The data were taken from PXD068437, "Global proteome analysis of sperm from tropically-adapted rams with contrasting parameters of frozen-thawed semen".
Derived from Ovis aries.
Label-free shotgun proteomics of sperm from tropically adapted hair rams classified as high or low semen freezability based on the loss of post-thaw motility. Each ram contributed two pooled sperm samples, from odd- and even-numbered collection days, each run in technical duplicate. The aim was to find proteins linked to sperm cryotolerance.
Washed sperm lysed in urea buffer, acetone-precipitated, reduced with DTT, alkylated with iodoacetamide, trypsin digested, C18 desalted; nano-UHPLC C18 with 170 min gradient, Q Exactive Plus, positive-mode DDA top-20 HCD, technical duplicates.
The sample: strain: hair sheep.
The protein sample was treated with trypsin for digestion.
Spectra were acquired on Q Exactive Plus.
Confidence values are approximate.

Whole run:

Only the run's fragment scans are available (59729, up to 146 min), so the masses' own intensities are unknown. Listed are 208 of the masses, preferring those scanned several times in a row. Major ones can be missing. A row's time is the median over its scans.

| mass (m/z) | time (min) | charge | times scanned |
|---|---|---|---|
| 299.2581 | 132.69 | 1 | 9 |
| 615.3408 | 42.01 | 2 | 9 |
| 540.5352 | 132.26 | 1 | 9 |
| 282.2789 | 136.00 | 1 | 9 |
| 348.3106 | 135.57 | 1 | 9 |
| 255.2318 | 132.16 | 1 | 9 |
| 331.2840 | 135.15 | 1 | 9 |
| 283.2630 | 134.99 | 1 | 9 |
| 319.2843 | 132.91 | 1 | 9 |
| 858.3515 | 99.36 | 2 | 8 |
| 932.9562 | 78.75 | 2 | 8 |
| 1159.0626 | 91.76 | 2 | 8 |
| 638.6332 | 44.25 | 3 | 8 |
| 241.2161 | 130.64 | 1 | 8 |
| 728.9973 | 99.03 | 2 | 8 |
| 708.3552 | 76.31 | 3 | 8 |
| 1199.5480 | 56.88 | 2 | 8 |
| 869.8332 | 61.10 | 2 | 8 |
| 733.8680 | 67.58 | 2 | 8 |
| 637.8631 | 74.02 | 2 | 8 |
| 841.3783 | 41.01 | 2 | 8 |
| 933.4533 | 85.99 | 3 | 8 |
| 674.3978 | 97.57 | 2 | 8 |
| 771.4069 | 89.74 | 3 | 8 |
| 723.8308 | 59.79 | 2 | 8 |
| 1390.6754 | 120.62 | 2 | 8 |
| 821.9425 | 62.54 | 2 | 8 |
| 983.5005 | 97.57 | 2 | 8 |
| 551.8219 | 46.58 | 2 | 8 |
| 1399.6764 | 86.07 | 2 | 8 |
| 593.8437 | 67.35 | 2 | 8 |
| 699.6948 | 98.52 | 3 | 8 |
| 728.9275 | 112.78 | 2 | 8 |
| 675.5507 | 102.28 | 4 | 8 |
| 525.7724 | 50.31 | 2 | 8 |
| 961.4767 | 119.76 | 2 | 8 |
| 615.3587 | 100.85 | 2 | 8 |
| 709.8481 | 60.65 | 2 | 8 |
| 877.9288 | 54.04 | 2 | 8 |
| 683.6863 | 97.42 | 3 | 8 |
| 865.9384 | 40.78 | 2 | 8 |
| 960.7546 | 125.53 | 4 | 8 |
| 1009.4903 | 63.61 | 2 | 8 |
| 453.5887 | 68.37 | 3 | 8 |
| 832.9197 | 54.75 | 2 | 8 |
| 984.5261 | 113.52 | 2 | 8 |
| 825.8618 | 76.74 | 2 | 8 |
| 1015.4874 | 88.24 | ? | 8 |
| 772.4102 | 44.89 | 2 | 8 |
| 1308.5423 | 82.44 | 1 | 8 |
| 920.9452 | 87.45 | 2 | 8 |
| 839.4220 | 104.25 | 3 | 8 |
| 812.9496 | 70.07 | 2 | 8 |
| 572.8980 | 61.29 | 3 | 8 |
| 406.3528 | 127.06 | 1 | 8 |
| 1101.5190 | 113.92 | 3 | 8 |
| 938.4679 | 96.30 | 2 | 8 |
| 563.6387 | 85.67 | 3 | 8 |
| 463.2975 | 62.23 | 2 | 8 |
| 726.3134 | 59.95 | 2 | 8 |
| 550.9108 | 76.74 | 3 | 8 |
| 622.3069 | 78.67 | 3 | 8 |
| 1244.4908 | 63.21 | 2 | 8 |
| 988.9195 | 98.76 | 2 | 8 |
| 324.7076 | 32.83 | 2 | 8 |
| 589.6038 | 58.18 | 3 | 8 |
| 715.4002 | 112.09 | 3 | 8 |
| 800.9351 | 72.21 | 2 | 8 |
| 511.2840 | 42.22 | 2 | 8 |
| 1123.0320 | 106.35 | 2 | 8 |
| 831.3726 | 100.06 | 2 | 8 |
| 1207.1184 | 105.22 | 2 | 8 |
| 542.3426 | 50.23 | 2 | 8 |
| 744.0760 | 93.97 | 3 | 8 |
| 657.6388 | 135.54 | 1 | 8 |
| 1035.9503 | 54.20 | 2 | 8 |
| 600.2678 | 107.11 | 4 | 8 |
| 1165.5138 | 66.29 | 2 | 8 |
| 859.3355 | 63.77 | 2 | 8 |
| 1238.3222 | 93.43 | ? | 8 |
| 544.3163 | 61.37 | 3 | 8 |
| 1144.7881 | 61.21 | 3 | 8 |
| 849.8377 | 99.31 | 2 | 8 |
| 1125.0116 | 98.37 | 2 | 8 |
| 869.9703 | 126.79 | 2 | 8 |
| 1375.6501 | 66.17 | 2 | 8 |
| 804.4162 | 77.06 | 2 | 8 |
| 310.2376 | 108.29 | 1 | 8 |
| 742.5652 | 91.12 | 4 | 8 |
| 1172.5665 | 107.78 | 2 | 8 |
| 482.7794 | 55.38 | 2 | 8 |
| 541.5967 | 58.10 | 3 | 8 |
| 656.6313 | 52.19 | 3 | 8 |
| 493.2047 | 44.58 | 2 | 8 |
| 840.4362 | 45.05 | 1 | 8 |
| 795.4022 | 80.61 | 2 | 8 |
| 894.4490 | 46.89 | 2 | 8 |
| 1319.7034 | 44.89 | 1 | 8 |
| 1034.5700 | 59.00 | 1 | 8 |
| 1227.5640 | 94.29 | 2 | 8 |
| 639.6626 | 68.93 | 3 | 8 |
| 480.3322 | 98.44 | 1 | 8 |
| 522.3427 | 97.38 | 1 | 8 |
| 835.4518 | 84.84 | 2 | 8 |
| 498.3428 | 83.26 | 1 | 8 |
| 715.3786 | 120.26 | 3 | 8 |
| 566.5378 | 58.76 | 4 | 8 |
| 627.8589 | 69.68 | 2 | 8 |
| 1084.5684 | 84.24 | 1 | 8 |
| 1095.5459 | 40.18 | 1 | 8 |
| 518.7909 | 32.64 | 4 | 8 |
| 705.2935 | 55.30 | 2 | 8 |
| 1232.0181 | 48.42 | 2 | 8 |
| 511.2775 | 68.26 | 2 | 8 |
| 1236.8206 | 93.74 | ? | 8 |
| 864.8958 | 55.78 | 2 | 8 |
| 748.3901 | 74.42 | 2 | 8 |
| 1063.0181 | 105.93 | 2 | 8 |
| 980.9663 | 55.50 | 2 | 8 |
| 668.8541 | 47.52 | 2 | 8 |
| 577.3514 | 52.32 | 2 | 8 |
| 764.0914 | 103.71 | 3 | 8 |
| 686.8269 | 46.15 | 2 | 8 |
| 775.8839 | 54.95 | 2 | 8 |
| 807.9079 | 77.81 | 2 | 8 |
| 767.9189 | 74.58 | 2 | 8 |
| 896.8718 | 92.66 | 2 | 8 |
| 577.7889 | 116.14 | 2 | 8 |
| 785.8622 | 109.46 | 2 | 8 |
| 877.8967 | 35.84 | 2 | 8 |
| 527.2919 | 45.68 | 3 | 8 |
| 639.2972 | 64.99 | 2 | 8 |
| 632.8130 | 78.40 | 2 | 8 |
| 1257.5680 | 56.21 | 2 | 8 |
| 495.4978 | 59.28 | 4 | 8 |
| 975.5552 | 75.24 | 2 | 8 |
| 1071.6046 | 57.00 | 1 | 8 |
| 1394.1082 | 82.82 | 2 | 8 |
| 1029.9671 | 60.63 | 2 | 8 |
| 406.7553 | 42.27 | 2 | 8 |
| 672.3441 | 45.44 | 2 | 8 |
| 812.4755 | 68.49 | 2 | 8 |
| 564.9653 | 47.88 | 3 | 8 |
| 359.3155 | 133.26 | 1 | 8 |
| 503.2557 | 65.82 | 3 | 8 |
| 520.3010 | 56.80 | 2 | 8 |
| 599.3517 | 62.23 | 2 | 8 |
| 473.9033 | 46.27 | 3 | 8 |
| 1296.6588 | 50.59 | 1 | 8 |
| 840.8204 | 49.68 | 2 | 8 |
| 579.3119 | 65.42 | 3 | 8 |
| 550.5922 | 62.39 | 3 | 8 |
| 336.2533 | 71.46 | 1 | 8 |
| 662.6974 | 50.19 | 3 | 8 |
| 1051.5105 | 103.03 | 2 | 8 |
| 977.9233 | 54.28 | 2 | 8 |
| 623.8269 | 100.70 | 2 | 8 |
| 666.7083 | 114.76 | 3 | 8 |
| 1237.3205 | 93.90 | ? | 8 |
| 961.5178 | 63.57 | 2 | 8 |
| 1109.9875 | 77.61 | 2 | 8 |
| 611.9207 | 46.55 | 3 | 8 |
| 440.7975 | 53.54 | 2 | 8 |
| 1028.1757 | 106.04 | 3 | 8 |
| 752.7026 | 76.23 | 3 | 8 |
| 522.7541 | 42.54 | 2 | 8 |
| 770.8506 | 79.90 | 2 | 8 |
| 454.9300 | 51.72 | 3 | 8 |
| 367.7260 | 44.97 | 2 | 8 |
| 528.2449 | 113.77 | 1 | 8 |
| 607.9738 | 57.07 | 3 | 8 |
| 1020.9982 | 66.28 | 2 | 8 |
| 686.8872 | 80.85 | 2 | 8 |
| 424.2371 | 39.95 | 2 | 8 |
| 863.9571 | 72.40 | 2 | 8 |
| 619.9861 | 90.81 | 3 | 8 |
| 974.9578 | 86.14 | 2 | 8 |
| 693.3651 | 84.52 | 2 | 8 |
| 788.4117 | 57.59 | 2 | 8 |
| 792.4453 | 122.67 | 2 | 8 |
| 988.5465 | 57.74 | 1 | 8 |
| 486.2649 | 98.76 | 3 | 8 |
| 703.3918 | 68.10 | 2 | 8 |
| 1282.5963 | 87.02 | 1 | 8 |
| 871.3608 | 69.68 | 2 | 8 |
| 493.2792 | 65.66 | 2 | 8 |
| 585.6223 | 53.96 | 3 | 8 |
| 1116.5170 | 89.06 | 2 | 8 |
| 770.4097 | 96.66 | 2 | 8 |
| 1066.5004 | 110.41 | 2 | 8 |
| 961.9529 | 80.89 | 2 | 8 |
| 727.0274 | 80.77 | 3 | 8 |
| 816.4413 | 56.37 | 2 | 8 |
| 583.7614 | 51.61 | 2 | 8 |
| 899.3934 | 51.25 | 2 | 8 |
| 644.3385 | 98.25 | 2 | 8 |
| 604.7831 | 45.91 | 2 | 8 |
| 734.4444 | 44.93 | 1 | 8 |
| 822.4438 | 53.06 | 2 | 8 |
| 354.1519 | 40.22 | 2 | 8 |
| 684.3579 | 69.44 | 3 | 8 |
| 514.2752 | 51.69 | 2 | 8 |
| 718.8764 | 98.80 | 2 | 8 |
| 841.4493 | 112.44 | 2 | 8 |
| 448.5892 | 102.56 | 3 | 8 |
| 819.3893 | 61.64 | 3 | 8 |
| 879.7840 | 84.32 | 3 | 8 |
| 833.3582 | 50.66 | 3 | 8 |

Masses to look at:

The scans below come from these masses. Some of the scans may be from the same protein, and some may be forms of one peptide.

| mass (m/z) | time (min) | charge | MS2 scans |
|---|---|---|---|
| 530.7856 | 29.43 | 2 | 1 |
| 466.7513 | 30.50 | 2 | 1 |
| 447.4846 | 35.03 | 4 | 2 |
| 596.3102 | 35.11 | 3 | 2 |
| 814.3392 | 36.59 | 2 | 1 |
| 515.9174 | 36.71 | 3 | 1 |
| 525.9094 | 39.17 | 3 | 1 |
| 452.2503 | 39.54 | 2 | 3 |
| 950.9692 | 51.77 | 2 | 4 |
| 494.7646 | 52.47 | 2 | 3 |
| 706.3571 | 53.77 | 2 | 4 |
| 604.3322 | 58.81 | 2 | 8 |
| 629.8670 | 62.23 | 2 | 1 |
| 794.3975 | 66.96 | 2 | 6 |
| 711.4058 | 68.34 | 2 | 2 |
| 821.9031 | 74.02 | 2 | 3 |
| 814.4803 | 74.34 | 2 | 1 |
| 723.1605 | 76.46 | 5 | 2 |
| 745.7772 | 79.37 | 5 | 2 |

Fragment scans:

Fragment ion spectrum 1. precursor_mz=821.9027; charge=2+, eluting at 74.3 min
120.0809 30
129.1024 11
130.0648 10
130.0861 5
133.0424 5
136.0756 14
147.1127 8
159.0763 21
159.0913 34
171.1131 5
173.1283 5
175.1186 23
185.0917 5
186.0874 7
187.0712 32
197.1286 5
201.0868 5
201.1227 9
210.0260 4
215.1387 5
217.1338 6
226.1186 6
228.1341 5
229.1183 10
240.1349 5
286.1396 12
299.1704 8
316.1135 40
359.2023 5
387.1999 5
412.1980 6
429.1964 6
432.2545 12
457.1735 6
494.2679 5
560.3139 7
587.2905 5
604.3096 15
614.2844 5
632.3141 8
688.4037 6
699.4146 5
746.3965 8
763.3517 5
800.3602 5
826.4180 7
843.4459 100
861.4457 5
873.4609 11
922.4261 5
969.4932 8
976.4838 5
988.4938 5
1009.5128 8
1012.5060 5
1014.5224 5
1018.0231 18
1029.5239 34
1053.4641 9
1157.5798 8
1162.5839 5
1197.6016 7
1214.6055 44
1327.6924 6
Labelled peaks:
159.0763,a2
159.0913,immonium W
171.1131,internal IG
173.1283,internal SL-28
175.1186,y1
186.0874,internal GQ
187.0712,b2
201.0868,internal AE
201.1227,internal SL
299.1704,internal IGQ
316.1135,b3
412.1980,internal QWP
429.1964,b4
432.2545,y4
560.3139,y5
746.3965,y6
800.3602,b7
826.4180,y7-17
843.4459,y7
1012.5060,y8-17
1029.5239,y8
1157.5798,y9
1214.6055,y10
1327.6924,y11
Interpretation: DAEIGQWPWQGSLR
Assignment confidence: firm
From: Serine protease 21 (PRSS21, A0AC11E1R0)

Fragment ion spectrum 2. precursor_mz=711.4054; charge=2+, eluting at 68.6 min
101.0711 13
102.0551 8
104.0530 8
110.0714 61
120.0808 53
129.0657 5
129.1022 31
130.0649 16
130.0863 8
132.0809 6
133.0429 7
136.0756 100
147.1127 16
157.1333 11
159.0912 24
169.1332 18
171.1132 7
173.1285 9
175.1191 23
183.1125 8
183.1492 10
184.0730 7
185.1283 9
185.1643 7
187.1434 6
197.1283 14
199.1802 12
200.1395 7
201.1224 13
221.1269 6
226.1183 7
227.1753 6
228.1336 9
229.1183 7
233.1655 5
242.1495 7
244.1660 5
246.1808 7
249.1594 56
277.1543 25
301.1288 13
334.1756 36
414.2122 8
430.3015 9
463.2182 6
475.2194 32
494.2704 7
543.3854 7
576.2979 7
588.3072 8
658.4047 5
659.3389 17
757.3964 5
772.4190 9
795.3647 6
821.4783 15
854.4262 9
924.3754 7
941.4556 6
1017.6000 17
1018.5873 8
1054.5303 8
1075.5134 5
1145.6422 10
Labelled peaks:
129.1022,y1-18
130.0863,y1-17
136.0756,immonium Y
147.1127,y1
226.1183,internal GAP
242.1495,internal LGA
246.1808,y2
249.1594,a2
277.1543,b2
334.1756,b3
430.3015,y4
463.2182,internal YDIA
475.2194,internal PVYD
543.3854,y5
659.3389,internal PVYDIA
821.4783,y7
1017.6000,y9
Interpretation: YLGAPVYDIALVK
Assignment confidence: firm
From: Serine protease 21 (PRSS21, A0AC11E1R0)

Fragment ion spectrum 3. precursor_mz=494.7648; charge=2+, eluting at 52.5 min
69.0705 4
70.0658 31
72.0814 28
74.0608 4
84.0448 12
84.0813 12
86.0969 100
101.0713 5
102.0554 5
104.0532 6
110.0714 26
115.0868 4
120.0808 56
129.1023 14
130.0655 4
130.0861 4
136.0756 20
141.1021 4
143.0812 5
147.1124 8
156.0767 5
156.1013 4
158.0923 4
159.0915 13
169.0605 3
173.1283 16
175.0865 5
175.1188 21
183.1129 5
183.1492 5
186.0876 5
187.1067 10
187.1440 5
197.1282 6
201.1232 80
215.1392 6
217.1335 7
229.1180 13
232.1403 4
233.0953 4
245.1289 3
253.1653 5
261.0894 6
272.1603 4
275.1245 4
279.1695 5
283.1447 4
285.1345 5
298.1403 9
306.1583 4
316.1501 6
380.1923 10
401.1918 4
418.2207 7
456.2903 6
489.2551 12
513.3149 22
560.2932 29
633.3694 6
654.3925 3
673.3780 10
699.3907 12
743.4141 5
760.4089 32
Labelled peaks:
86.0969,immonium L/I
115.0868,internal AA-28
143.0812,internal AA
158.0923,y1-17
159.0915,immonium W
175.1188,y1
201.1232,a2
229.1180,b2
232.1403,y2
245.1289,y4(2+)
272.1603,internal SLA
298.1403,b3-18
316.1501,b3
401.1918,y3-17
418.2207,y3
489.2551,y4
560.2932,y5
673.3780,y6
760.4089,y7
Interpretation: DISLAAWGR
Assignment confidence: firm
From: Adenosylhomocysteinase (AHCY, A0AC11BLV8)

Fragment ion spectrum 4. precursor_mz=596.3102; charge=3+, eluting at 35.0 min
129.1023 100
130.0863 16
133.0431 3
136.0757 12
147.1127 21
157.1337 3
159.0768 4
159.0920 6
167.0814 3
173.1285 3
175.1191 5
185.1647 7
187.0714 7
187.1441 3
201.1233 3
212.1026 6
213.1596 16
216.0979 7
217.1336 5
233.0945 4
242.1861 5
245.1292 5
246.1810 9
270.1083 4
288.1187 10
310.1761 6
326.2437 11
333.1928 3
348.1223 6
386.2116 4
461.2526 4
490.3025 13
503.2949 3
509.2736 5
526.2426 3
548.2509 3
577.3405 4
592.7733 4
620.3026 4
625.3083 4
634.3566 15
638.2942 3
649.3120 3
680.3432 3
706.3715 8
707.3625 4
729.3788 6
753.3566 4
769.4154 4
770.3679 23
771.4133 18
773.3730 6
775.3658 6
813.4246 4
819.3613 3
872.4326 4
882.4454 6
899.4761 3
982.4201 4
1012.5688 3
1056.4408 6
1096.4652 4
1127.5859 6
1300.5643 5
Labelled peaks:
129.1023,y1-18
130.0863,y1-17
147.1127,y1
242.1861,b2
246.1810,y2
270.1083,internal GET-18
288.1187,internal GET
348.1223,internal TMD
386.2116,y7(2+)
490.3025,y4
577.3405,y5
634.3566,y6
649.3120,b12(2+)
680.3432,y12(2+)
771.4133,y7
773.3730,y14(2+)
775.3658,b7
882.4454,y8-17
899.4761,y8
1012.5688,y9
1127.5859,y10
Interpretation: LKGETMDLQHGSPFVK
Assignment confidence: firm
From: Lactate dehydrogenase A like 6B (LDHAL6B, A0AC11ERU4)

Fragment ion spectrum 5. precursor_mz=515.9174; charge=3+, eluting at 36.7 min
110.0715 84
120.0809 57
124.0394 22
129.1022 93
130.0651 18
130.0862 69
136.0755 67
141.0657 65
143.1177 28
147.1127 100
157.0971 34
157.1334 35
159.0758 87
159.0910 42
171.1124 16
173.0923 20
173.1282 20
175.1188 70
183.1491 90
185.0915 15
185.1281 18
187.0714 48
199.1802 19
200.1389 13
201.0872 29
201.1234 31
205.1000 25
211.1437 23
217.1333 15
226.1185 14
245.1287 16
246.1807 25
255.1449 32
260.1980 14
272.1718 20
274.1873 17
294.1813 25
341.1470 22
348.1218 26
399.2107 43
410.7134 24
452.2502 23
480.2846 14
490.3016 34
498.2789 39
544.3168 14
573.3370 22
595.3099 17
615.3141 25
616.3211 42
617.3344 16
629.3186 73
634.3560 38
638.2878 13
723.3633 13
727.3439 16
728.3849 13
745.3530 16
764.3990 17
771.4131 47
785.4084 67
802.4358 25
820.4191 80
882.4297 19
Compared with scan 4, the neutral mass is about 241.18 Da lighter. The peaks in common include scan 4's y1, y2, y4, y6 and y7.
Labelled peaks:
110.0715,immonium H
120.0809,immonium F
129.1022,y1-18
130.0862,y1-17
147.1127,y1
159.0758,a2
187.0714,b2
246.1807,y2
348.1218,internal TMD
490.3016,y4
617.3344,y6-17
634.3560,y6
771.4131,y7
Interpretation: GETMDLQHGSPFVK
Assignment confidence: good
From: Lactate dehydrogenase A like 6B (LDHAL6B, A0AC11ERU4)

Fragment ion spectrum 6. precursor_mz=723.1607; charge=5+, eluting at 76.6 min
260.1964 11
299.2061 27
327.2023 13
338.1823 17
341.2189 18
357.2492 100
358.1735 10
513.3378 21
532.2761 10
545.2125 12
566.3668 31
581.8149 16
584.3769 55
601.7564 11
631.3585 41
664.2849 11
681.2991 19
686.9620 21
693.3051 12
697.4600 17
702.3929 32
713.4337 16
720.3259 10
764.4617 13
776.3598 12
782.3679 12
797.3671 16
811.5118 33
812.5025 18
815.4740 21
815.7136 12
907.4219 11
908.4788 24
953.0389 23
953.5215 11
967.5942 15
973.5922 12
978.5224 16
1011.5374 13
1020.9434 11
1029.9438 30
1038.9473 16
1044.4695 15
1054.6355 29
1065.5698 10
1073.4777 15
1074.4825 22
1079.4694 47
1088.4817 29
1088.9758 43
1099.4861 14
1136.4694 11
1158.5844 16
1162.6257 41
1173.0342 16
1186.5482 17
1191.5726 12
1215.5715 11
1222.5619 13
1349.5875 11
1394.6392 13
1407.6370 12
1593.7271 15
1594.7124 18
Labelled peaks:
260.1964,y2
327.2023,internal VNI
338.1823,b3
341.2189,internal IAGV
357.2492,y3
358.1735,internal SGVN
513.3378,y5
584.3769,y6
697.4600,y7
797.3671,b14(2+)
811.5118,y8
967.5942,y10
1029.9438,b19-18(2+)
1038.9473,b19(2+)
1054.6355,y11
1065.5698,y21-18(2+)
1079.4694,b20-18(2+)
1088.4817,b20(2+)
1088.9758,b20(2+)+i
1186.5482,b22(2+)
1407.6370,b12
1593.7271,b14
Interpretation: SIHSESC[+57.0215]HGWILGEHGDSSVPVWSGVNIAGVPLK
Assignment confidence: good
From: Lactate dehydrogenase A like 6B (LDHAL6B, A0AC11ERU4)

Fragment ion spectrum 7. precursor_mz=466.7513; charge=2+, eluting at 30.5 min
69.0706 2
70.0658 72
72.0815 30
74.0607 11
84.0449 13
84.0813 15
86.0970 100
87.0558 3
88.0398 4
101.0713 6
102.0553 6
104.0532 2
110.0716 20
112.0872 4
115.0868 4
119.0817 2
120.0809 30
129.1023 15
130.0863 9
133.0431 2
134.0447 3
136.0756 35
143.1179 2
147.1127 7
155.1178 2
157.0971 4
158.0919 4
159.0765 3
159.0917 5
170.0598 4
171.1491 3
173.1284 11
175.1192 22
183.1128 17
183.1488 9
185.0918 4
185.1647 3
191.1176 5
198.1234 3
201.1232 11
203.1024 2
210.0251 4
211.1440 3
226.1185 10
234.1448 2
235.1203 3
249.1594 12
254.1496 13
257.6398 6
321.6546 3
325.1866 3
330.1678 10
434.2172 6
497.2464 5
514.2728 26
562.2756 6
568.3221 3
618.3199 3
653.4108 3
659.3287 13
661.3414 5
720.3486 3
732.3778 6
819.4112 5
Labelled peaks:
70.0658,immonium P
84.0449,immonium Q-17
86.0970,immonium L/I
87.0558,immonium N
101.0713,immonium Q
112.0872,immonium R-17
120.0809,immonium F
158.0919,y1-17
159.0765,internal SA
173.1284,a2
175.1192,y1
183.1128,b2-18
198.1234,internal PQ-28
201.1232,b2
226.1185,internal PQ
254.1496,b3-18
257.6398,y4(2+)
497.2464,y4-17
514.2728,y4
661.3414,y5
732.3778,y6
819.4112,y7
Interpretation: LSAFPQNR
Assignment confidence: firm
From: Lactate dehydrogenase A like 6B (LDHAL6B, A0AC11ERU4)

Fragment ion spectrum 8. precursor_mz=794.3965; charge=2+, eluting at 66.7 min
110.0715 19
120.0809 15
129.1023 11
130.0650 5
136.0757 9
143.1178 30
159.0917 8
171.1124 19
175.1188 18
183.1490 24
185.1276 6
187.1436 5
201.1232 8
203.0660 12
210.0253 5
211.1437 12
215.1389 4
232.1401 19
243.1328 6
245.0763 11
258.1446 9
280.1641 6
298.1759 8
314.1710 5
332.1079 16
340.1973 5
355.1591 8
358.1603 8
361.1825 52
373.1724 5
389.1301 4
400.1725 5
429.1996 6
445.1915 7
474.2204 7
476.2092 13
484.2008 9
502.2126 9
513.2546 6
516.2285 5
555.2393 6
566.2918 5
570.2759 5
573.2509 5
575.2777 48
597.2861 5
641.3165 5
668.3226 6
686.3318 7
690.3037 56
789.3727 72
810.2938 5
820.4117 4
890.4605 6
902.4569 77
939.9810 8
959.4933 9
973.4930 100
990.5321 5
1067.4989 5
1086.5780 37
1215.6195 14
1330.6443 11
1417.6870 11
Labelled peaks:
143.1178,a2
171.1124,b2
175.1188,y1
185.1276,internal LA
201.1232,internal LS
203.0660,internal SD
215.1389,internal EL-28
232.1401,y2
243.1328,internal EL
245.0763,internal DE
258.1446,b3
314.1710,internal ELA
332.1079,internal SDE
355.1591,b4-18
358.1603,internal DEL
361.1825,y3
373.1724,b4
429.1996,internal DELA
445.1915,internal LSDE
474.2204,a5
476.2092,y4
484.2008,b5-18
502.2126,b5
575.2777,y5
597.2861,b6-18
668.3226,b7-18
686.3318,b7
690.3037,y6
789.3727,y7
902.4569,y8
973.4930,y9
1086.5780,y10
1215.6195,y11
1330.6443,y12
1417.6870,y13
Interpretation: GLSDELALVDVDEGR
Assignment confidence: firm
From: Lactate dehydrogenase A like 6B (LDHAL6B, A0AC11ERU4)

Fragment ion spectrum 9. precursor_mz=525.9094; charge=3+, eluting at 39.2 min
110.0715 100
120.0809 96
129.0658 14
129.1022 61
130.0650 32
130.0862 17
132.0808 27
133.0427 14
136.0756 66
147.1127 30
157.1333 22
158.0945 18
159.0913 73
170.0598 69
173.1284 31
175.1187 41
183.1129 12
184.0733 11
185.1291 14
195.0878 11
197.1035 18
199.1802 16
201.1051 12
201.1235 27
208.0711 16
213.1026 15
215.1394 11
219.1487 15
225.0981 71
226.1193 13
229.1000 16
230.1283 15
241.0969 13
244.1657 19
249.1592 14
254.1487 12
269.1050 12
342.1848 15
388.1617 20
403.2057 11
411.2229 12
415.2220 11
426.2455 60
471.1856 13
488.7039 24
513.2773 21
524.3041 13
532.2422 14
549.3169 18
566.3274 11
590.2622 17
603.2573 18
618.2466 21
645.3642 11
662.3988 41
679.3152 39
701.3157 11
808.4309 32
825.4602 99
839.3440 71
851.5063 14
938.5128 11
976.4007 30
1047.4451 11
Labelled peaks:
110.0715,immonium H
120.0809,immonium F
133.0427,immonium C(cam)
158.0945,y1-17
159.0913,immonium W
175.1187,y1
230.1283,a2
403.2057,y3
488.7039,y7(2+)
532.2422,y4
603.2573,y10(2+)
679.3152,y5
701.3157,b12(2+)
839.3440,y6
976.4007,y7
1047.4451,y8
Interpretation: WALSAAHC[+57.0215]FENNR
Assignment confidence: firm
From: Serine protease 21 (PRSS21, A0AC11E1R0)

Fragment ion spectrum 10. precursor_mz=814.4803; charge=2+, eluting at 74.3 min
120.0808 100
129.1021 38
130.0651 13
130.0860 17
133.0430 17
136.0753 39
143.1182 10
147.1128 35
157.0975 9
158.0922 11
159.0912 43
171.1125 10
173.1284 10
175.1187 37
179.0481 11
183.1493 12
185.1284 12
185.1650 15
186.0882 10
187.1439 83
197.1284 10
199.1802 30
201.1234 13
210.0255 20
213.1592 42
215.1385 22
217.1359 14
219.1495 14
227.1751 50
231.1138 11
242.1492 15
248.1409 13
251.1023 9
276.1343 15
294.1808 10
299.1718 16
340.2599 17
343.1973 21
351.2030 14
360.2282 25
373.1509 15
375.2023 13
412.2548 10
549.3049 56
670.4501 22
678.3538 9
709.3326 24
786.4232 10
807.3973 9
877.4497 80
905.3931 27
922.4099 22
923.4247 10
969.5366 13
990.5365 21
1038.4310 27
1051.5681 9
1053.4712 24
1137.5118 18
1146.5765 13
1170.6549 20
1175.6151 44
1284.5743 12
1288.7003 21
Labelled peaks:
136.0753,immonium Y
158.0922,y1-17
175.1187,y1
199.1802,a2
227.1751,b2
299.1718,internal LGQ
340.2599,b3
412.2548,internal LLGQ
877.4497,y7
990.5365,y8
1175.6151,y10
1288.7003,y11
Interpretation: ILLLGQIPNTNIYR
Assignment confidence: good
From: Solute carrier family 26 member 8 (SLC26A8, A0AC11DPF6)

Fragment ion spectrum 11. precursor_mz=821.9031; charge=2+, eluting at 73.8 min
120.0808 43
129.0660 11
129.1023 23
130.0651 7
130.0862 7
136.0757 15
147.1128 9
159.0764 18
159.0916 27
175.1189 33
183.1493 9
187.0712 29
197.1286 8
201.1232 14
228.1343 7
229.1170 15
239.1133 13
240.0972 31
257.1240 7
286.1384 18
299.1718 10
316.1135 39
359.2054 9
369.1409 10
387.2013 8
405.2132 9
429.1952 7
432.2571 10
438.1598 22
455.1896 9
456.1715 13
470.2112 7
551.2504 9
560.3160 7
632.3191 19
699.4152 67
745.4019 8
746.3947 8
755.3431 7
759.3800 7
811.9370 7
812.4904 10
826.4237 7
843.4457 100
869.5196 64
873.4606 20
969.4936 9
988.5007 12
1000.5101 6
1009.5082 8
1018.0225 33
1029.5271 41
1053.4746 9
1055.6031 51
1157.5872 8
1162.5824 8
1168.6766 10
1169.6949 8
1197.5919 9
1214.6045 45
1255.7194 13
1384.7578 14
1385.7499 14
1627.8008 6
The same precursor as scan 1 and at about the same time. Recurring here: that scan's y1, y4, y5, y6, y7, y8, y9 and y10.
Labelled peaks:
159.0764,a2
159.0916,immonium W
175.1189,y1
187.0712,b2
299.1718,internal IGQ
316.1135,b3
429.1952,b4
432.2571,y4
560.3160,y5
746.3947,y6
826.4237,y7-17
843.4457,y7
1029.5271,y8
1157.5872,y9
1214.6045,y10
Interpretation: DAEIGQWPWQGSLR
Assignment confidence: firm
From: Serine protease 21 (PRSS21, A0AC11E1R0)
Looks chimeric with: QQESLWGLPSVIQR (2+, m/z 820.94): b2 257.1240, y6 699.4152, y8 869.5196, y9 1055.6031, y10 1168.6766, y11 1255.7194, y12 1384.7578

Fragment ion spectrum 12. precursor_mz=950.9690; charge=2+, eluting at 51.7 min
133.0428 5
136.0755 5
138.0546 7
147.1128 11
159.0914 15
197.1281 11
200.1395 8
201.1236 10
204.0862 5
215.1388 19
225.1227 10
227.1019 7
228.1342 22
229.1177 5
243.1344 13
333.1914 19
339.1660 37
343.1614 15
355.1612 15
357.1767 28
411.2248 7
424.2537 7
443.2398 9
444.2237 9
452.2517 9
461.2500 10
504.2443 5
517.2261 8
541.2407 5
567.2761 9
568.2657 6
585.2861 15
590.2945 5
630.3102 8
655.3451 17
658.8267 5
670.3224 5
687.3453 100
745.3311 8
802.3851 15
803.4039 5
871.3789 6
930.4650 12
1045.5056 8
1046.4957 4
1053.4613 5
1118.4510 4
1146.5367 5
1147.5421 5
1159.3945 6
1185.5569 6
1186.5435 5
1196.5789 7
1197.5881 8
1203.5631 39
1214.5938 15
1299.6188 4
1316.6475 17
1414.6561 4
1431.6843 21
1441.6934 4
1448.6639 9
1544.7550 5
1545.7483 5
Labelled peaks:
147.1128,y1
159.0914,immonium W
200.1395,internal LN-28
201.1236,internal LD-28
215.1388,a2
225.1227,b2-18
227.1019,internal PE
228.1342,internal LN
229.1177,internal LD
243.1344,b2
333.1914,y2
339.1660,b3-18
343.1614,internal NLD
355.1612,internal PEQ
357.1767,b3
443.2398,y3-18
444.2237,y3-17
452.2517,b4-18
461.2500,y3
541.2407,internal PEQW
567.2761,b5-18
568.2657,b5-17
585.2861,b5
590.2945,y4
658.8267,y11(2+)
670.3224,y5-17
687.3453,y5
930.4650,y7
1045.5056,y8
1146.5367,y9
1147.5421,y9+i
1185.5569,y10-18
1186.5435,y10-17
1196.5789,b11-18
1197.5881,b11-18+i
1203.5631,y10
1214.5938,b11
1299.6188,y11-17
1316.6475,y11
1414.6561,y12-17
1431.6843,y12
1544.7550,y13
1545.7483,y13+i
Interpretation: ELNLDIGTDKDPEQWK
Assignment confidence: firm
From: Lactate dehydrogenase A like 6B (LDHAL6B, A0AC11ERU4)

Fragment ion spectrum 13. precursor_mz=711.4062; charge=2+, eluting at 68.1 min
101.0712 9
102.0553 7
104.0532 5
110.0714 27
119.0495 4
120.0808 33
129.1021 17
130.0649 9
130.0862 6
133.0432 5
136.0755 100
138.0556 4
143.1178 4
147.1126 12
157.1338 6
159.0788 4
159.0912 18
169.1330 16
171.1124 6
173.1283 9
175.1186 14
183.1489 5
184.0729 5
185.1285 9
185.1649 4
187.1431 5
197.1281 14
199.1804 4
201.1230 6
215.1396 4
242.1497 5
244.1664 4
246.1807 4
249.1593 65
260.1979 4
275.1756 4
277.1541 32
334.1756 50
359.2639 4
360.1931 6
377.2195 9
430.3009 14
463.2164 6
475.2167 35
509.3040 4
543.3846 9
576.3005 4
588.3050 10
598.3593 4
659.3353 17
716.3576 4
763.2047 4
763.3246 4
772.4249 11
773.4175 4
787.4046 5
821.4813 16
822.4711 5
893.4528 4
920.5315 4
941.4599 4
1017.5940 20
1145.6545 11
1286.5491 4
The same precursor as scan 2 and at about the same time. Recurring here: scan 2's b2, b3, y1, y2, y4, y5, y7 and y9.
Labelled peaks:
129.1021,y1-18
130.0862,y1-17
136.0755,immonium Y
143.1178,internal LG-28
147.1126,y1
157.1338,internal IA-28
169.1330,internal PV-28
171.1124,internal LG
185.1285,internal IA
197.1281,internal PV
242.1497,internal LGA
246.1807,y2
249.1593,a2
277.1541,b2
334.1756,b3
359.2639,y3
360.1931,internal PVY
430.3009,y4
463.2164,internal YDIA
475.2167,internal PVYD
509.3040,y9(2+)
543.3846,y5
588.3050,internal PVYDI
659.3353,internal PVYDIA
821.4813,y7
1017.5940,y9
1145.6545,y11
Interpretation: YLGAPVYDIALVK
Assignment confidence: firm
From: Serine protease 21 (PRSS21, A0AC11E1R0)

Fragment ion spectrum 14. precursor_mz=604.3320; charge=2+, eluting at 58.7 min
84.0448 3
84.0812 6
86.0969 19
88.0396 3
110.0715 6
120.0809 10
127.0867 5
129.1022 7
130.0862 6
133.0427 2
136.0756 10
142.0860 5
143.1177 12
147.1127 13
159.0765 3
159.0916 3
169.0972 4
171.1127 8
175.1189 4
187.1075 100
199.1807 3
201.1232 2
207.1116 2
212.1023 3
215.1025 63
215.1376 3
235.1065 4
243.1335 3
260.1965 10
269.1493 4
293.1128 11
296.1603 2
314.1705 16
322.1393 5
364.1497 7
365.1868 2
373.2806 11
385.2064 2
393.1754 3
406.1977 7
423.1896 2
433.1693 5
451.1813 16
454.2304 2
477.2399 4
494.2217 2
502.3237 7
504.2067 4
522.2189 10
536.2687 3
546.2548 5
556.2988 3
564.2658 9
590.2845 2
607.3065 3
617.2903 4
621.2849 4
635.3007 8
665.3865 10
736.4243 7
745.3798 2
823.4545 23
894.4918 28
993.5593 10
Labelled peaks:
84.0448,immonium E-18
84.0812,immonium K-17
86.0969,immonium L/I
88.0396,a1
129.1022,y1-18
130.0862,y1-17
136.0756,immonium Y
143.1177,internal VA-28
147.1127,y1
159.0765,internal AS
171.1127,internal VA
187.1075,a2
207.1116,internal AY-28
215.1025,b2
215.1376,internal EI-28
235.1065,internal AY
243.1335,internal EI
260.1965,y2
293.1128,internal YE
296.1603,b3-18
314.1705,b3
322.1393,internal SAY
364.1497,internal AYE
373.2806,y3
385.2064,b4
393.1754,internal ASAY
406.1977,internal YEI
451.1813,internal SAYE
454.2304,b5-18
502.3237,y4
665.3865,y5
736.4243,y6
823.4545,y7
894.4918,y8
993.5593,y9
Interpretation: DVVASAYEIIK
Assignment confidence: firm
From: Lactate dehydrogenase A like 6B (LDHAL6B, A0AC11ERU4)

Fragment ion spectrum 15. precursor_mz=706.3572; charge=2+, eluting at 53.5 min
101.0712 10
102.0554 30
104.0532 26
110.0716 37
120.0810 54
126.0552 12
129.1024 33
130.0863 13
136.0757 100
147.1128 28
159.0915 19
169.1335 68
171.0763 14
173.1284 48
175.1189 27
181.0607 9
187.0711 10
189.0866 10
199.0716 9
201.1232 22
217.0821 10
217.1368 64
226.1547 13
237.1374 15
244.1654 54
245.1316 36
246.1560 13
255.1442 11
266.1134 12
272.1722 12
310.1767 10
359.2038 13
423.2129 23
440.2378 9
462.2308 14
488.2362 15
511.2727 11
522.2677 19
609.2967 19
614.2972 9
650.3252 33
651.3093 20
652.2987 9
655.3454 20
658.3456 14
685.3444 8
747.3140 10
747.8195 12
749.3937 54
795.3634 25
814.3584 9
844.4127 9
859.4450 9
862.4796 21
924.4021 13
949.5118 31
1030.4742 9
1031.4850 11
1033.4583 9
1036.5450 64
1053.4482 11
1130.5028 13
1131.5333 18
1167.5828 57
Labelled peaks:
101.0712,immonium Q
104.0532,immonium M
136.0757,immonium Y
175.1189,y1
217.1368,a2
245.1316,b2
255.1442,y2-17
272.1722,y2
359.2038,y3
522.2677,y4
650.3252,y5
749.3937,y6
862.4796,y7
949.5118,y8
1036.5450,y9
1167.5828,y10
Interpretation: LMMSSIVQYSPR
Assignment confidence: firm
From: Lactate dehydrogenase A like 6B (LDHAL6B, A0AC11ERU4)

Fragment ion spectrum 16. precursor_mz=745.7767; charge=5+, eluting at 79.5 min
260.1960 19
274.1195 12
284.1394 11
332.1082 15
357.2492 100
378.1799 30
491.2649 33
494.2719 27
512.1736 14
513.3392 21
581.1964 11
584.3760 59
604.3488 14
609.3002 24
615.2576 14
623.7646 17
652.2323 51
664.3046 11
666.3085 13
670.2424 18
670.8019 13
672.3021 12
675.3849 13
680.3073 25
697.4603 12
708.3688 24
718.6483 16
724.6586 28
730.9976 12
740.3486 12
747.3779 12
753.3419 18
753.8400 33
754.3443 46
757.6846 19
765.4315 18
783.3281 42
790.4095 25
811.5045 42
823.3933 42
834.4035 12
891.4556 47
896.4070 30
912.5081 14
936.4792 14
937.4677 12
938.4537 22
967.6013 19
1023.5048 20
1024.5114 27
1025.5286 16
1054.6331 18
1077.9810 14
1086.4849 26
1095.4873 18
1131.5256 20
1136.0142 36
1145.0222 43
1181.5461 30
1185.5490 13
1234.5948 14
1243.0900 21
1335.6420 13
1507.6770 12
Relative to scan 6, this peptide measures about 113.08 Da heavier. The peaks in common include that scan's y2, y3, y5, y6, y7, y8, y10 and y11. Moved by the same mass, divided by the ion's charge: that scan's b19(2+) to 1095.4873 (b20(2+) here), b20(2+) to 1145.0222 (b21(2+) here), b22(2+) to 1243.0900 (b23(2+) here).
Labelled peaks:
260.1960,y2
357.2492,y3
513.3392,y5
584.3760,y6
697.4603,y7
811.5045,y8
967.6013,y10
1054.6331,y11
1086.4849,b20-18(2+)
1095.4873,b20(2+)
1136.0142,b21-18(2+)
1145.0222,b21(2+)
1243.0900,b23(2+)
Interpretation: LSIHSESC[+57.0215]HGWILGEHGDSSVPVWSGVNIAGVPLK
Assignment confidence: good
From: Lactate dehydrogenase A like 6B (LDHAL6B, A0AC11ERU4)

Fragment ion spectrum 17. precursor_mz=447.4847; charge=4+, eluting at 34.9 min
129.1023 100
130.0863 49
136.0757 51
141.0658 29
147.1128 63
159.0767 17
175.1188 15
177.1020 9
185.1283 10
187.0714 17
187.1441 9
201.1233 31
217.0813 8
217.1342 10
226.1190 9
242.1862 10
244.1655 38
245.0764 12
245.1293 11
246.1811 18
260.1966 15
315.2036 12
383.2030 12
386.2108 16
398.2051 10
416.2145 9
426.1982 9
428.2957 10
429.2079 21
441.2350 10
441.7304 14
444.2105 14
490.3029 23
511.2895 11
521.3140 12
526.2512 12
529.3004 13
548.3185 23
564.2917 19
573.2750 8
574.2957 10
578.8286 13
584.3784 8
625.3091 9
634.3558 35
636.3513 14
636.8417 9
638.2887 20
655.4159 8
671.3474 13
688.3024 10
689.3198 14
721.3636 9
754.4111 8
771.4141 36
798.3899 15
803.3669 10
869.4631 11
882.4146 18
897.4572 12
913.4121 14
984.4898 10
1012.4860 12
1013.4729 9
Same neutral mass as scan 4, in a different charge state and at about the same time. Recurring here: that scan's b2, y1, y2, y4, y6, y7 and y7(2+).
Labelled peaks:
129.1023,y1-18
130.0863,y1-17
147.1128,y1
242.1862,b2
246.1811,y2
386.2108,y7(2+)
416.2145,internal KGET
441.2350,y8-18(2+)
441.7304,y8-17(2+)
490.3029,y4
511.2895,b5-18
529.3004,b5
564.2917,y10(2+)
634.3558,y6
689.3198,b13-17(2+)
771.4141,y7
Interpretation: LKGETMDLQHGSPFVK
Assignment confidence: firm
From: Lactate dehydrogenase A like 6B (LDHAL6B, A0AC11ERU4)

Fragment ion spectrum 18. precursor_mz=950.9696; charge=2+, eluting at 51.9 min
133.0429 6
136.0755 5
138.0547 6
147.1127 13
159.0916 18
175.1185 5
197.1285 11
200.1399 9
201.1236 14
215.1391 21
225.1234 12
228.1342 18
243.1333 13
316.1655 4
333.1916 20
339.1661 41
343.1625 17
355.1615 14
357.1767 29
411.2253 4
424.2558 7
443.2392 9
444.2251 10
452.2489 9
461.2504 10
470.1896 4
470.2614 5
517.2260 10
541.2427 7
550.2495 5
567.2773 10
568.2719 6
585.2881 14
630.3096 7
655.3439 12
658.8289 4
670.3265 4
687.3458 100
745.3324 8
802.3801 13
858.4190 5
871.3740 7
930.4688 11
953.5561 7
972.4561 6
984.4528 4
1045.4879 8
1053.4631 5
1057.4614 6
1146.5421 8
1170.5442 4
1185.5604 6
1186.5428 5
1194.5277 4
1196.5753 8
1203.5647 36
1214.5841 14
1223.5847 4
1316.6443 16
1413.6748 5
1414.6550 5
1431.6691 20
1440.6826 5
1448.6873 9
The same precursor as scan 12 and at about the same time. The peaks in common include scan 12's y5, y7, y8, y9, y10, y11, y11(2+) and y12.
Labelled peaks:
147.1127,y1
159.0916,immonium W
200.1399,internal LN-28
215.1391,a2
225.1234,b2-18
228.1342,internal LN
243.1333,b2
316.1655,y2-17
333.1916,y2
339.1661,b3-18
343.1625,internal NLD
355.1615,internal PEQ
357.1767,b3
443.2392,y3-18
444.2251,y3-17
452.2489,b4-18
461.2504,y3
470.1896,internal DPEQ
470.2614,b4
541.2427,internal PEQW
567.2773,b5-18
585.2881,b5
658.8289,y11(2+)
687.3458,y5
802.3801,y6
930.4688,y7
1045.4879,y8
1146.5421,y9
1185.5604,y10-18
1186.5428,y10-17
1196.5753,b11-18
1203.5647,y10
1214.5841,b11
1316.6443,y11
1413.6748,y12-18
1414.6550,y12-17
1431.6691,y12
1440.6826,b13
Interpretation: ELNLDIGTDKDPEQWK
Assignment confidence: firm
From: Lactate dehydrogenase A like 6B (LDHAL6B, A0AC11ERU4)

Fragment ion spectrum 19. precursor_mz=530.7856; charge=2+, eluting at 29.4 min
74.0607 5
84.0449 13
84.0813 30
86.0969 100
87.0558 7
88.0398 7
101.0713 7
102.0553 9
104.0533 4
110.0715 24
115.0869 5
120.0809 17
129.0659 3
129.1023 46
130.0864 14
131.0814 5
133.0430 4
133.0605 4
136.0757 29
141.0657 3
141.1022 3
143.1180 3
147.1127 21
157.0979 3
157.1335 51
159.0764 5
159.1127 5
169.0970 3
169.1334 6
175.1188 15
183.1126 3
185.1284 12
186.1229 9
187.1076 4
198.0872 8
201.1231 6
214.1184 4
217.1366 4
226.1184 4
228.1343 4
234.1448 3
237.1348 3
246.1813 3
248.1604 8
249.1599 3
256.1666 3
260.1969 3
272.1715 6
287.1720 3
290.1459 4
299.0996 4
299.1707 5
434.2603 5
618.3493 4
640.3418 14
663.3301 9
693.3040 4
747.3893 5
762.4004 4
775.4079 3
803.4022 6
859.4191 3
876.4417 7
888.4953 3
Labelled peaks:
74.0607,immonium T
84.0813,immonium K-17
86.0969,immonium L/I
87.0558,immonium N
88.0398,immonium D
129.1023,y1-18
130.0864,y1-17
147.1127,y1
157.1335,a2
185.1284,b2
248.1604,y2
299.1707,b3
434.2603,y4
663.3301,y6
762.4004,y7
859.4191,y8-17
876.4417,y8
Interpretation: AINVNDSVTK
Assignment confidence: firm
From: Adenosylhomocysteinase (AHCY, A0AC11BLV8)

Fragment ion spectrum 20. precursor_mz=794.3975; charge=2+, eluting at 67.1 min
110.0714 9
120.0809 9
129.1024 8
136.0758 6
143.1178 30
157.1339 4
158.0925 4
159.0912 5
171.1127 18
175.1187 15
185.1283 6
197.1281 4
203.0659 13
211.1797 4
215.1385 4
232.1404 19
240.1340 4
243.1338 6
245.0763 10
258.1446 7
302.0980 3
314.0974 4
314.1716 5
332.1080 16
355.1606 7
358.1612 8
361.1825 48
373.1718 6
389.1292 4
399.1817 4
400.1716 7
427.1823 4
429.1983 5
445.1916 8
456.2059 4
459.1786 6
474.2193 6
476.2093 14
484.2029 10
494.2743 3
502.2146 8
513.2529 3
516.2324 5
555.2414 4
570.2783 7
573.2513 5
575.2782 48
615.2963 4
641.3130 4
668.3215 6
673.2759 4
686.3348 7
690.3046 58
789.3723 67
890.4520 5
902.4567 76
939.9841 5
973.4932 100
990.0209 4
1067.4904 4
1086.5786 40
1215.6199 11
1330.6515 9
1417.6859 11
Same precursor as scan 8 and at about the same time. The peaks in common include that scan's y6, y7, y8, y9, y10, y11, y12 and y13.
Labelled peaks:
143.1178,a2
157.1339,internal LA-28
158.0925,y1-17
171.1127,b2
175.1187,y1
185.1283,internal LA
203.0659,internal SD
215.1385,internal EL-28
232.1404,y2
240.1340,b3-18
243.1338,internal EL
245.0763,internal DE
258.1446,b3
302.0980,internal DEG
314.0974,internal SDE-18
314.1716,internal ELA
332.1080,internal SDE
355.1606,b4-18
358.1612,internal DEL
361.1825,y3
373.1718,b4
429.1983,internal DELA
445.1916,internal LSDE
459.1786,y4-17
474.2193,a5
476.2093,y4
484.2029,b5-18
502.2146,b5
575.2782,y5
615.2963,b6
668.3215,b7-18
673.2759,y6-17
686.3348,b7
690.3046,y6
789.3723,y7
902.4567,y8
973.4932,y9
1086.5786,y10
1215.6199,y11
1330.6515,y12
1417.6859,y13
Interpretation: GLSDELALVDVDEGR
Assignment confidence: firm
From: Lactate dehydrogenase A like 6B (LDHAL6B, A0AC11ERU4)

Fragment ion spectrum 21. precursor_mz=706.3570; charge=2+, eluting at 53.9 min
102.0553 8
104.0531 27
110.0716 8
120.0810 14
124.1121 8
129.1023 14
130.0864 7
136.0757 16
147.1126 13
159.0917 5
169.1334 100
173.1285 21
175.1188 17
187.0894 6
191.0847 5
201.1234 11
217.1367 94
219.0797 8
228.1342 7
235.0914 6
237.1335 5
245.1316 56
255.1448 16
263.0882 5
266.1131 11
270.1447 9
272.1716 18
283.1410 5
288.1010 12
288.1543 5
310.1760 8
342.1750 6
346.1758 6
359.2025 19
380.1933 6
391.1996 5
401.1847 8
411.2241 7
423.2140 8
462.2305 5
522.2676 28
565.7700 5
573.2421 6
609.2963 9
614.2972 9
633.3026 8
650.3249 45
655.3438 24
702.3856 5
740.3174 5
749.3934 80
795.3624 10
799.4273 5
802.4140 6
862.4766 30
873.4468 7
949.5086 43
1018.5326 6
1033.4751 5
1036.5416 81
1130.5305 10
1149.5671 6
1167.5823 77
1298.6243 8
The same precursor as scan 15 and at about the same time. Recurring here: scan 15's y3, y4, y5, y6, y7, y8, y9 and y10.
Labelled peaks:
104.0531,immonium M
136.0757,immonium Y
173.1285,internal SI-28
175.1188,y1
191.0847,internal MS-28
201.1234,internal SI
217.1367,a2
219.0797,internal MS
228.1342,internal VQ
235.0914,internal MM-28
245.1316,b2
255.1448,y2-17
263.0882,internal MM
270.1447,internal SSI-18
272.1716,y2
288.1543,internal SSI
342.1750,y3-17
359.2025,y3
391.1996,internal VQY
522.2676,y4
633.3026,y5-17
650.3249,y5
749.3934,y6
862.4766,y7
949.5086,y8
1018.5326,y9-18
1036.5416,y9
1149.5671,y10-18
1167.5823,y10
1298.6243,y11
Interpretation: LMMSSIVQYSPR
Assignment confidence: firm
From: Lactate dehydrogenase A like 6B (LDHAL6B, A0AC11ERU4)

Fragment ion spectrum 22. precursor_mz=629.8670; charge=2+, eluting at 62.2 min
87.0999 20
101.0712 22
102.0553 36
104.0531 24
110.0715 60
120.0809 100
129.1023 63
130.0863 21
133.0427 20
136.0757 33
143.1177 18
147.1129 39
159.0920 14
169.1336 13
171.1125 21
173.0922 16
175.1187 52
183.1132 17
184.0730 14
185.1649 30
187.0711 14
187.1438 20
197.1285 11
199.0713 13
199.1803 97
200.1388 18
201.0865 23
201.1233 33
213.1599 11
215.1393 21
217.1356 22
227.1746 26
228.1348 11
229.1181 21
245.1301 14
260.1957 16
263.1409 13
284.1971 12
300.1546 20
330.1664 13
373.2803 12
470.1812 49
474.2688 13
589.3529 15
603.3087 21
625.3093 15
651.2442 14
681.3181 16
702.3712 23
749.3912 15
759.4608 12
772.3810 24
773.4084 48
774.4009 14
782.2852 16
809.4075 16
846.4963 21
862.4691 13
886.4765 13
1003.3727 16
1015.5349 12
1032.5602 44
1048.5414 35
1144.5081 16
Labelled peaks:
102.0553,immonium E
129.1023,y1-18
130.0863,y1-17
147.1129,y1
199.1803,a2
227.1746,b2
260.1957,y2
284.1971,b3
300.1546,internal LGE
330.1664,internal ITD
373.2803,y3
589.3529,y5
759.4608,y7
846.4963,y8
1015.5349,y10-17
1032.5602,y10
Interpretation: ILGESGITDLIK
Assignment confidence: firm
From: Lactate dehydrogenase A like 6B (LDHAL6B, A0AC11ERU4)

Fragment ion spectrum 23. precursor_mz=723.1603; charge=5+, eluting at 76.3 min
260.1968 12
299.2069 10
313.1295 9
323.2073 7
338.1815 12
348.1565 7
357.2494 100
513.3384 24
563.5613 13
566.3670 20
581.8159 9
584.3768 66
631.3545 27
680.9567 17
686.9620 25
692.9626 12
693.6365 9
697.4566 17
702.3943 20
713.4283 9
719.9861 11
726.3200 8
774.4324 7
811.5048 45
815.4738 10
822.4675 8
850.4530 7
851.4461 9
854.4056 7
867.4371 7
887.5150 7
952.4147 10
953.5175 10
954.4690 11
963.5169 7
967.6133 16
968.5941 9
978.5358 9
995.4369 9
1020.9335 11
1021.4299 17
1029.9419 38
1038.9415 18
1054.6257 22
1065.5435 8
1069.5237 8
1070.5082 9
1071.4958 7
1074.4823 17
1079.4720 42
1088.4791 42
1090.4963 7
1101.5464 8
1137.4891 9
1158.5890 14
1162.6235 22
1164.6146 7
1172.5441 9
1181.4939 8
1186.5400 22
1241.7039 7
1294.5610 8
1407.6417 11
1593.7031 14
Same precursor as scan 6 and at about the same time. Recurring here: that scan's b22(2+), y2, y3, y5, y6, y7, y8 and y11.
Labelled peaks:
260.1968,y2
338.1815,b3
357.2494,y3
513.3384,y5
584.3768,y6
692.9626,b19(3+)
697.4566,y7
811.5048,y8
995.4369,b18(2+)
1029.9419,b19-18(2+)
1038.9415,b19(2+)
1054.6257,y11
1065.5435,y21-18(2+)
1079.4720,b20-18(2+)
1088.4791,b20(2+)
1186.5400,b22(2+)
1294.5610,b11
1407.6417,b12
1593.7031,b14
Interpretation: SIHSESC[+57.0215]HGWILGEHGDSSVPVWSGVNIAGVPLK
Assignment confidence: good
From: Lactate dehydrogenase A like 6B (LDHAL6B, A0AC11ERU4)

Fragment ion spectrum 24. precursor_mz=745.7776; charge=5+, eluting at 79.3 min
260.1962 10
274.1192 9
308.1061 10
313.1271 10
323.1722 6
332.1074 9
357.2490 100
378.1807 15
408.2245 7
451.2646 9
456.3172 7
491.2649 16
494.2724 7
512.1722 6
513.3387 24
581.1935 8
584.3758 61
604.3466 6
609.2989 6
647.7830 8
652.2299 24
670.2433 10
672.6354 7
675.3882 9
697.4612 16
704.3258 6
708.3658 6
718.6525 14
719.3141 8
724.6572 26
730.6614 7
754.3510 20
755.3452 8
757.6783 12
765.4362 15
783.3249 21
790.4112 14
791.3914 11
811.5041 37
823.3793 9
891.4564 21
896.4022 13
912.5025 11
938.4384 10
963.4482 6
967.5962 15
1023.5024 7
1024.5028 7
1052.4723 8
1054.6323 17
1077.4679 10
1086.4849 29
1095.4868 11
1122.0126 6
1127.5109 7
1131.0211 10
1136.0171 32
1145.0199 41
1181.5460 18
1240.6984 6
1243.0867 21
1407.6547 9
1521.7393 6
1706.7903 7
Same precursor as scan 16 and at about the same time. Recurring here: that scan's y2, y3, y5, y6, y7, y8, y10 and y11.
Labelled peaks:
260.1962,y2
274.1192,internal WS
357.2490,y3
451.2646,b4
456.3172,y4
513.3387,y5
584.3758,y6
647.7830,b11(2+)
672.6354,b18(3+)
697.4612,y7
704.3258,b12(2+)
730.6614,b20(3+)
811.5041,y8
896.4022,b8-18
967.5962,y10
1054.6323,y11
1086.4849,b20-18(2+)
1095.4868,b20(2+)
1136.0171,b21-18(2+)
1145.0199,b21(2+)
1240.6984,y12
1243.0867,b23(2+)
1407.6547,b12
1706.7903,b15
Interpretation: LSIHSESC[+57.0215]HGWILGEHGDSSVPVWSGVNIAGVPLK
Assignment confidence: firm
From: Lactate dehydrogenase A like 6B (LDHAL6B, A0AC11ERU4)

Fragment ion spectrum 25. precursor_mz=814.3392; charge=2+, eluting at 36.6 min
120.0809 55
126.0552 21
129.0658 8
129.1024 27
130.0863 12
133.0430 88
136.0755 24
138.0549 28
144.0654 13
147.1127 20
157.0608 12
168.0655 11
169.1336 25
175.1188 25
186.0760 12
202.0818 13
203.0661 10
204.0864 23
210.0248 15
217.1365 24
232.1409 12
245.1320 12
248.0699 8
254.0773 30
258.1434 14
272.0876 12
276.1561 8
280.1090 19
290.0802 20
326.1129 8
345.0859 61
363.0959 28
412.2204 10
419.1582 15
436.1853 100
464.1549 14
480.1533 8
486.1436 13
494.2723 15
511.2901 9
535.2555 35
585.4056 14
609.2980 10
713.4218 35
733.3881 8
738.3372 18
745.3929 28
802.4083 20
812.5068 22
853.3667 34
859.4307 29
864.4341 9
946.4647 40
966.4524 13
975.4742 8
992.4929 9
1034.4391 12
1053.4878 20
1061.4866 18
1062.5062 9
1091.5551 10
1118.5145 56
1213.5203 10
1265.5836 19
Labelled peaks:
120.0809,immonium F
129.1024,y1-18
130.0863,y1-17
133.0430,immonium C(cam)
147.1127,y1
202.0818,internal SGG
203.0661,b2
248.0699,internal SC[+57.0215]
258.1434,y2-18
276.1561,y2
290.0802,internal C[+57.0215]E
345.0859,b3-18
363.0959,b3
419.1582,y3-17
436.1853,y3
480.1533,internal C[+57.0215]FGD
535.2555,y4
745.3929,y6
802.4083,y7
859.4307,y8
946.4647,y9
1061.4866,y10
1118.5145,y11
1265.5836,y12
Interpretation: DSC[+57.0215]FGDSGGPLVC[+57.0215]EK
Assignment confidence: firm
From: Serine protease 21 (PRSS21, A0AC11E1R0)

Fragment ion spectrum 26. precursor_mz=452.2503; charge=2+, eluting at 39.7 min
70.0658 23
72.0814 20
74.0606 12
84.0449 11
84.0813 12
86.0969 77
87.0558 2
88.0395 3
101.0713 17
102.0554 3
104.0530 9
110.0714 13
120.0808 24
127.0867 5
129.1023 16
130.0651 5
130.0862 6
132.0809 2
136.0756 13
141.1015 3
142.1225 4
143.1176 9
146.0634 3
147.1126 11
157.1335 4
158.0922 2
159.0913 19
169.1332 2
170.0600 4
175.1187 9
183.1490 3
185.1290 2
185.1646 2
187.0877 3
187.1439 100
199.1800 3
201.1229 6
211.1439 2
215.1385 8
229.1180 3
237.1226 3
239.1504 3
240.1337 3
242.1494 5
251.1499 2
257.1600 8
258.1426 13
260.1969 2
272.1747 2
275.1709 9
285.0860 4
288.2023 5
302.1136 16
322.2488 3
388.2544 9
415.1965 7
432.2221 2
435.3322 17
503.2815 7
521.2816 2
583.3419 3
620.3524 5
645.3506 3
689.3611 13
Labelled peaks:
74.0606,a1
84.0449,immonium Q-17
84.0813,immonium K-17
86.0969,immonium L/I
88.0395,immonium D
101.0713,immonium Q
129.1023,y1-18
130.0862,y1-17
147.1126,y1
159.0913,immonium W
187.1439,a2
201.1229,internal DI-28
215.1385,b2
229.1180,internal DI
242.1494,internal IQ
257.1600,y2-18
258.1426,y2-17
275.1709,y2
302.1136,internal WD
388.2544,y3
415.1965,internal LWD
503.2815,y4
689.3611,y5
Interpretation: TLWDIQK
Assignment confidence: firm
From: Lactate dehydrogenase A like 6B (LDHAL6B, A0AC11ERU4)

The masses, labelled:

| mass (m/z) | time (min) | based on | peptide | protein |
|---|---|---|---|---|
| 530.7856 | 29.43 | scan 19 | AINVNDSVTK | AHCY |
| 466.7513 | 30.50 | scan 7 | LSAFPQNR | LDHAL6B |
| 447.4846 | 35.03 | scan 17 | LKGETMDLQHGSPFVK | LDHAL6B |
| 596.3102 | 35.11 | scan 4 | LKGETMDLQHGSPFVK | LDHAL6B |
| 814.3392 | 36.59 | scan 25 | DSC[+57.0215]FGDSGGPLVC[+57.0215]EK | PRSS21 |
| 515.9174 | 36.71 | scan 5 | GETMDLQHGSPFVK | LDHAL6B |
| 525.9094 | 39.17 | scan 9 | WALSAAHC[+57.0215]FENNR | PRSS21 |
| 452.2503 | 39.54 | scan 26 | TLWDIQK | LDHAL6B |
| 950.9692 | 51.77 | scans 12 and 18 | ELNLDIGTDKDPEQWK | LDHAL6B |
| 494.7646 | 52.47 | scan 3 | DISLAAWGR | AHCY |
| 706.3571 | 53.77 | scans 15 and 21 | LMMSSIVQYSPR | LDHAL6B |
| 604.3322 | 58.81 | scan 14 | DVVASAYEIIK | LDHAL6B |
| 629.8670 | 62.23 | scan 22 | ILGESGITDLIK | LDHAL6B |
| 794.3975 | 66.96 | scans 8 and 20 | GLSDELALVDVDEGR | LDHAL6B |
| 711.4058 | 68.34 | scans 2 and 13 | YLGAPVYDIALVK | PRSS21 |
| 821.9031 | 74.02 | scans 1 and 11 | DAEIGQWPWQGSLR | PRSS21 |
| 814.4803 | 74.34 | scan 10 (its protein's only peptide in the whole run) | ILLLGQIPNTNIYR | SLC26A8 (rests on one peptide) |
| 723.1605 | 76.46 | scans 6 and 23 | SIHSESC[+57.0215]HGWILGEHGDSSVPVWSGVNIAGVPLK | LDHAL6B |
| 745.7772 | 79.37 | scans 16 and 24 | LSIHSESC[+57.0215]HGWILGEHGDSSVPVWSGVNIAGVPLK | LDHAL6B |

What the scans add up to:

- Scans 1, 2, 9, 11, 13 and 25: 4 peptides of Serine protease 21 (PRSS21, A0AC11E1R0). These scans cover residues 58-71, 87-99, 138-150 and 240-254 of its 322 residues.
- Scans 3 and 19: 2 peptides of Adenosylhomocysteinase (AHCY, A0AC11BLV8). These scans cover residues 24-32 and 190-199 of its 445 residues.
- Scans 4, 5, 6, 7, 8, 12, 14, 15, 16, 17, 18, 20, 21, 22, 23, 24 and 26: 11 peptides of Lactate dehydrogenase A like 6B (LDHAL6B, A0AC11ERU4). These scans cover residues 92-122, 168-179, 199-206, 227-277, 282-292, 343-354 and 371-377 of its 381 residues.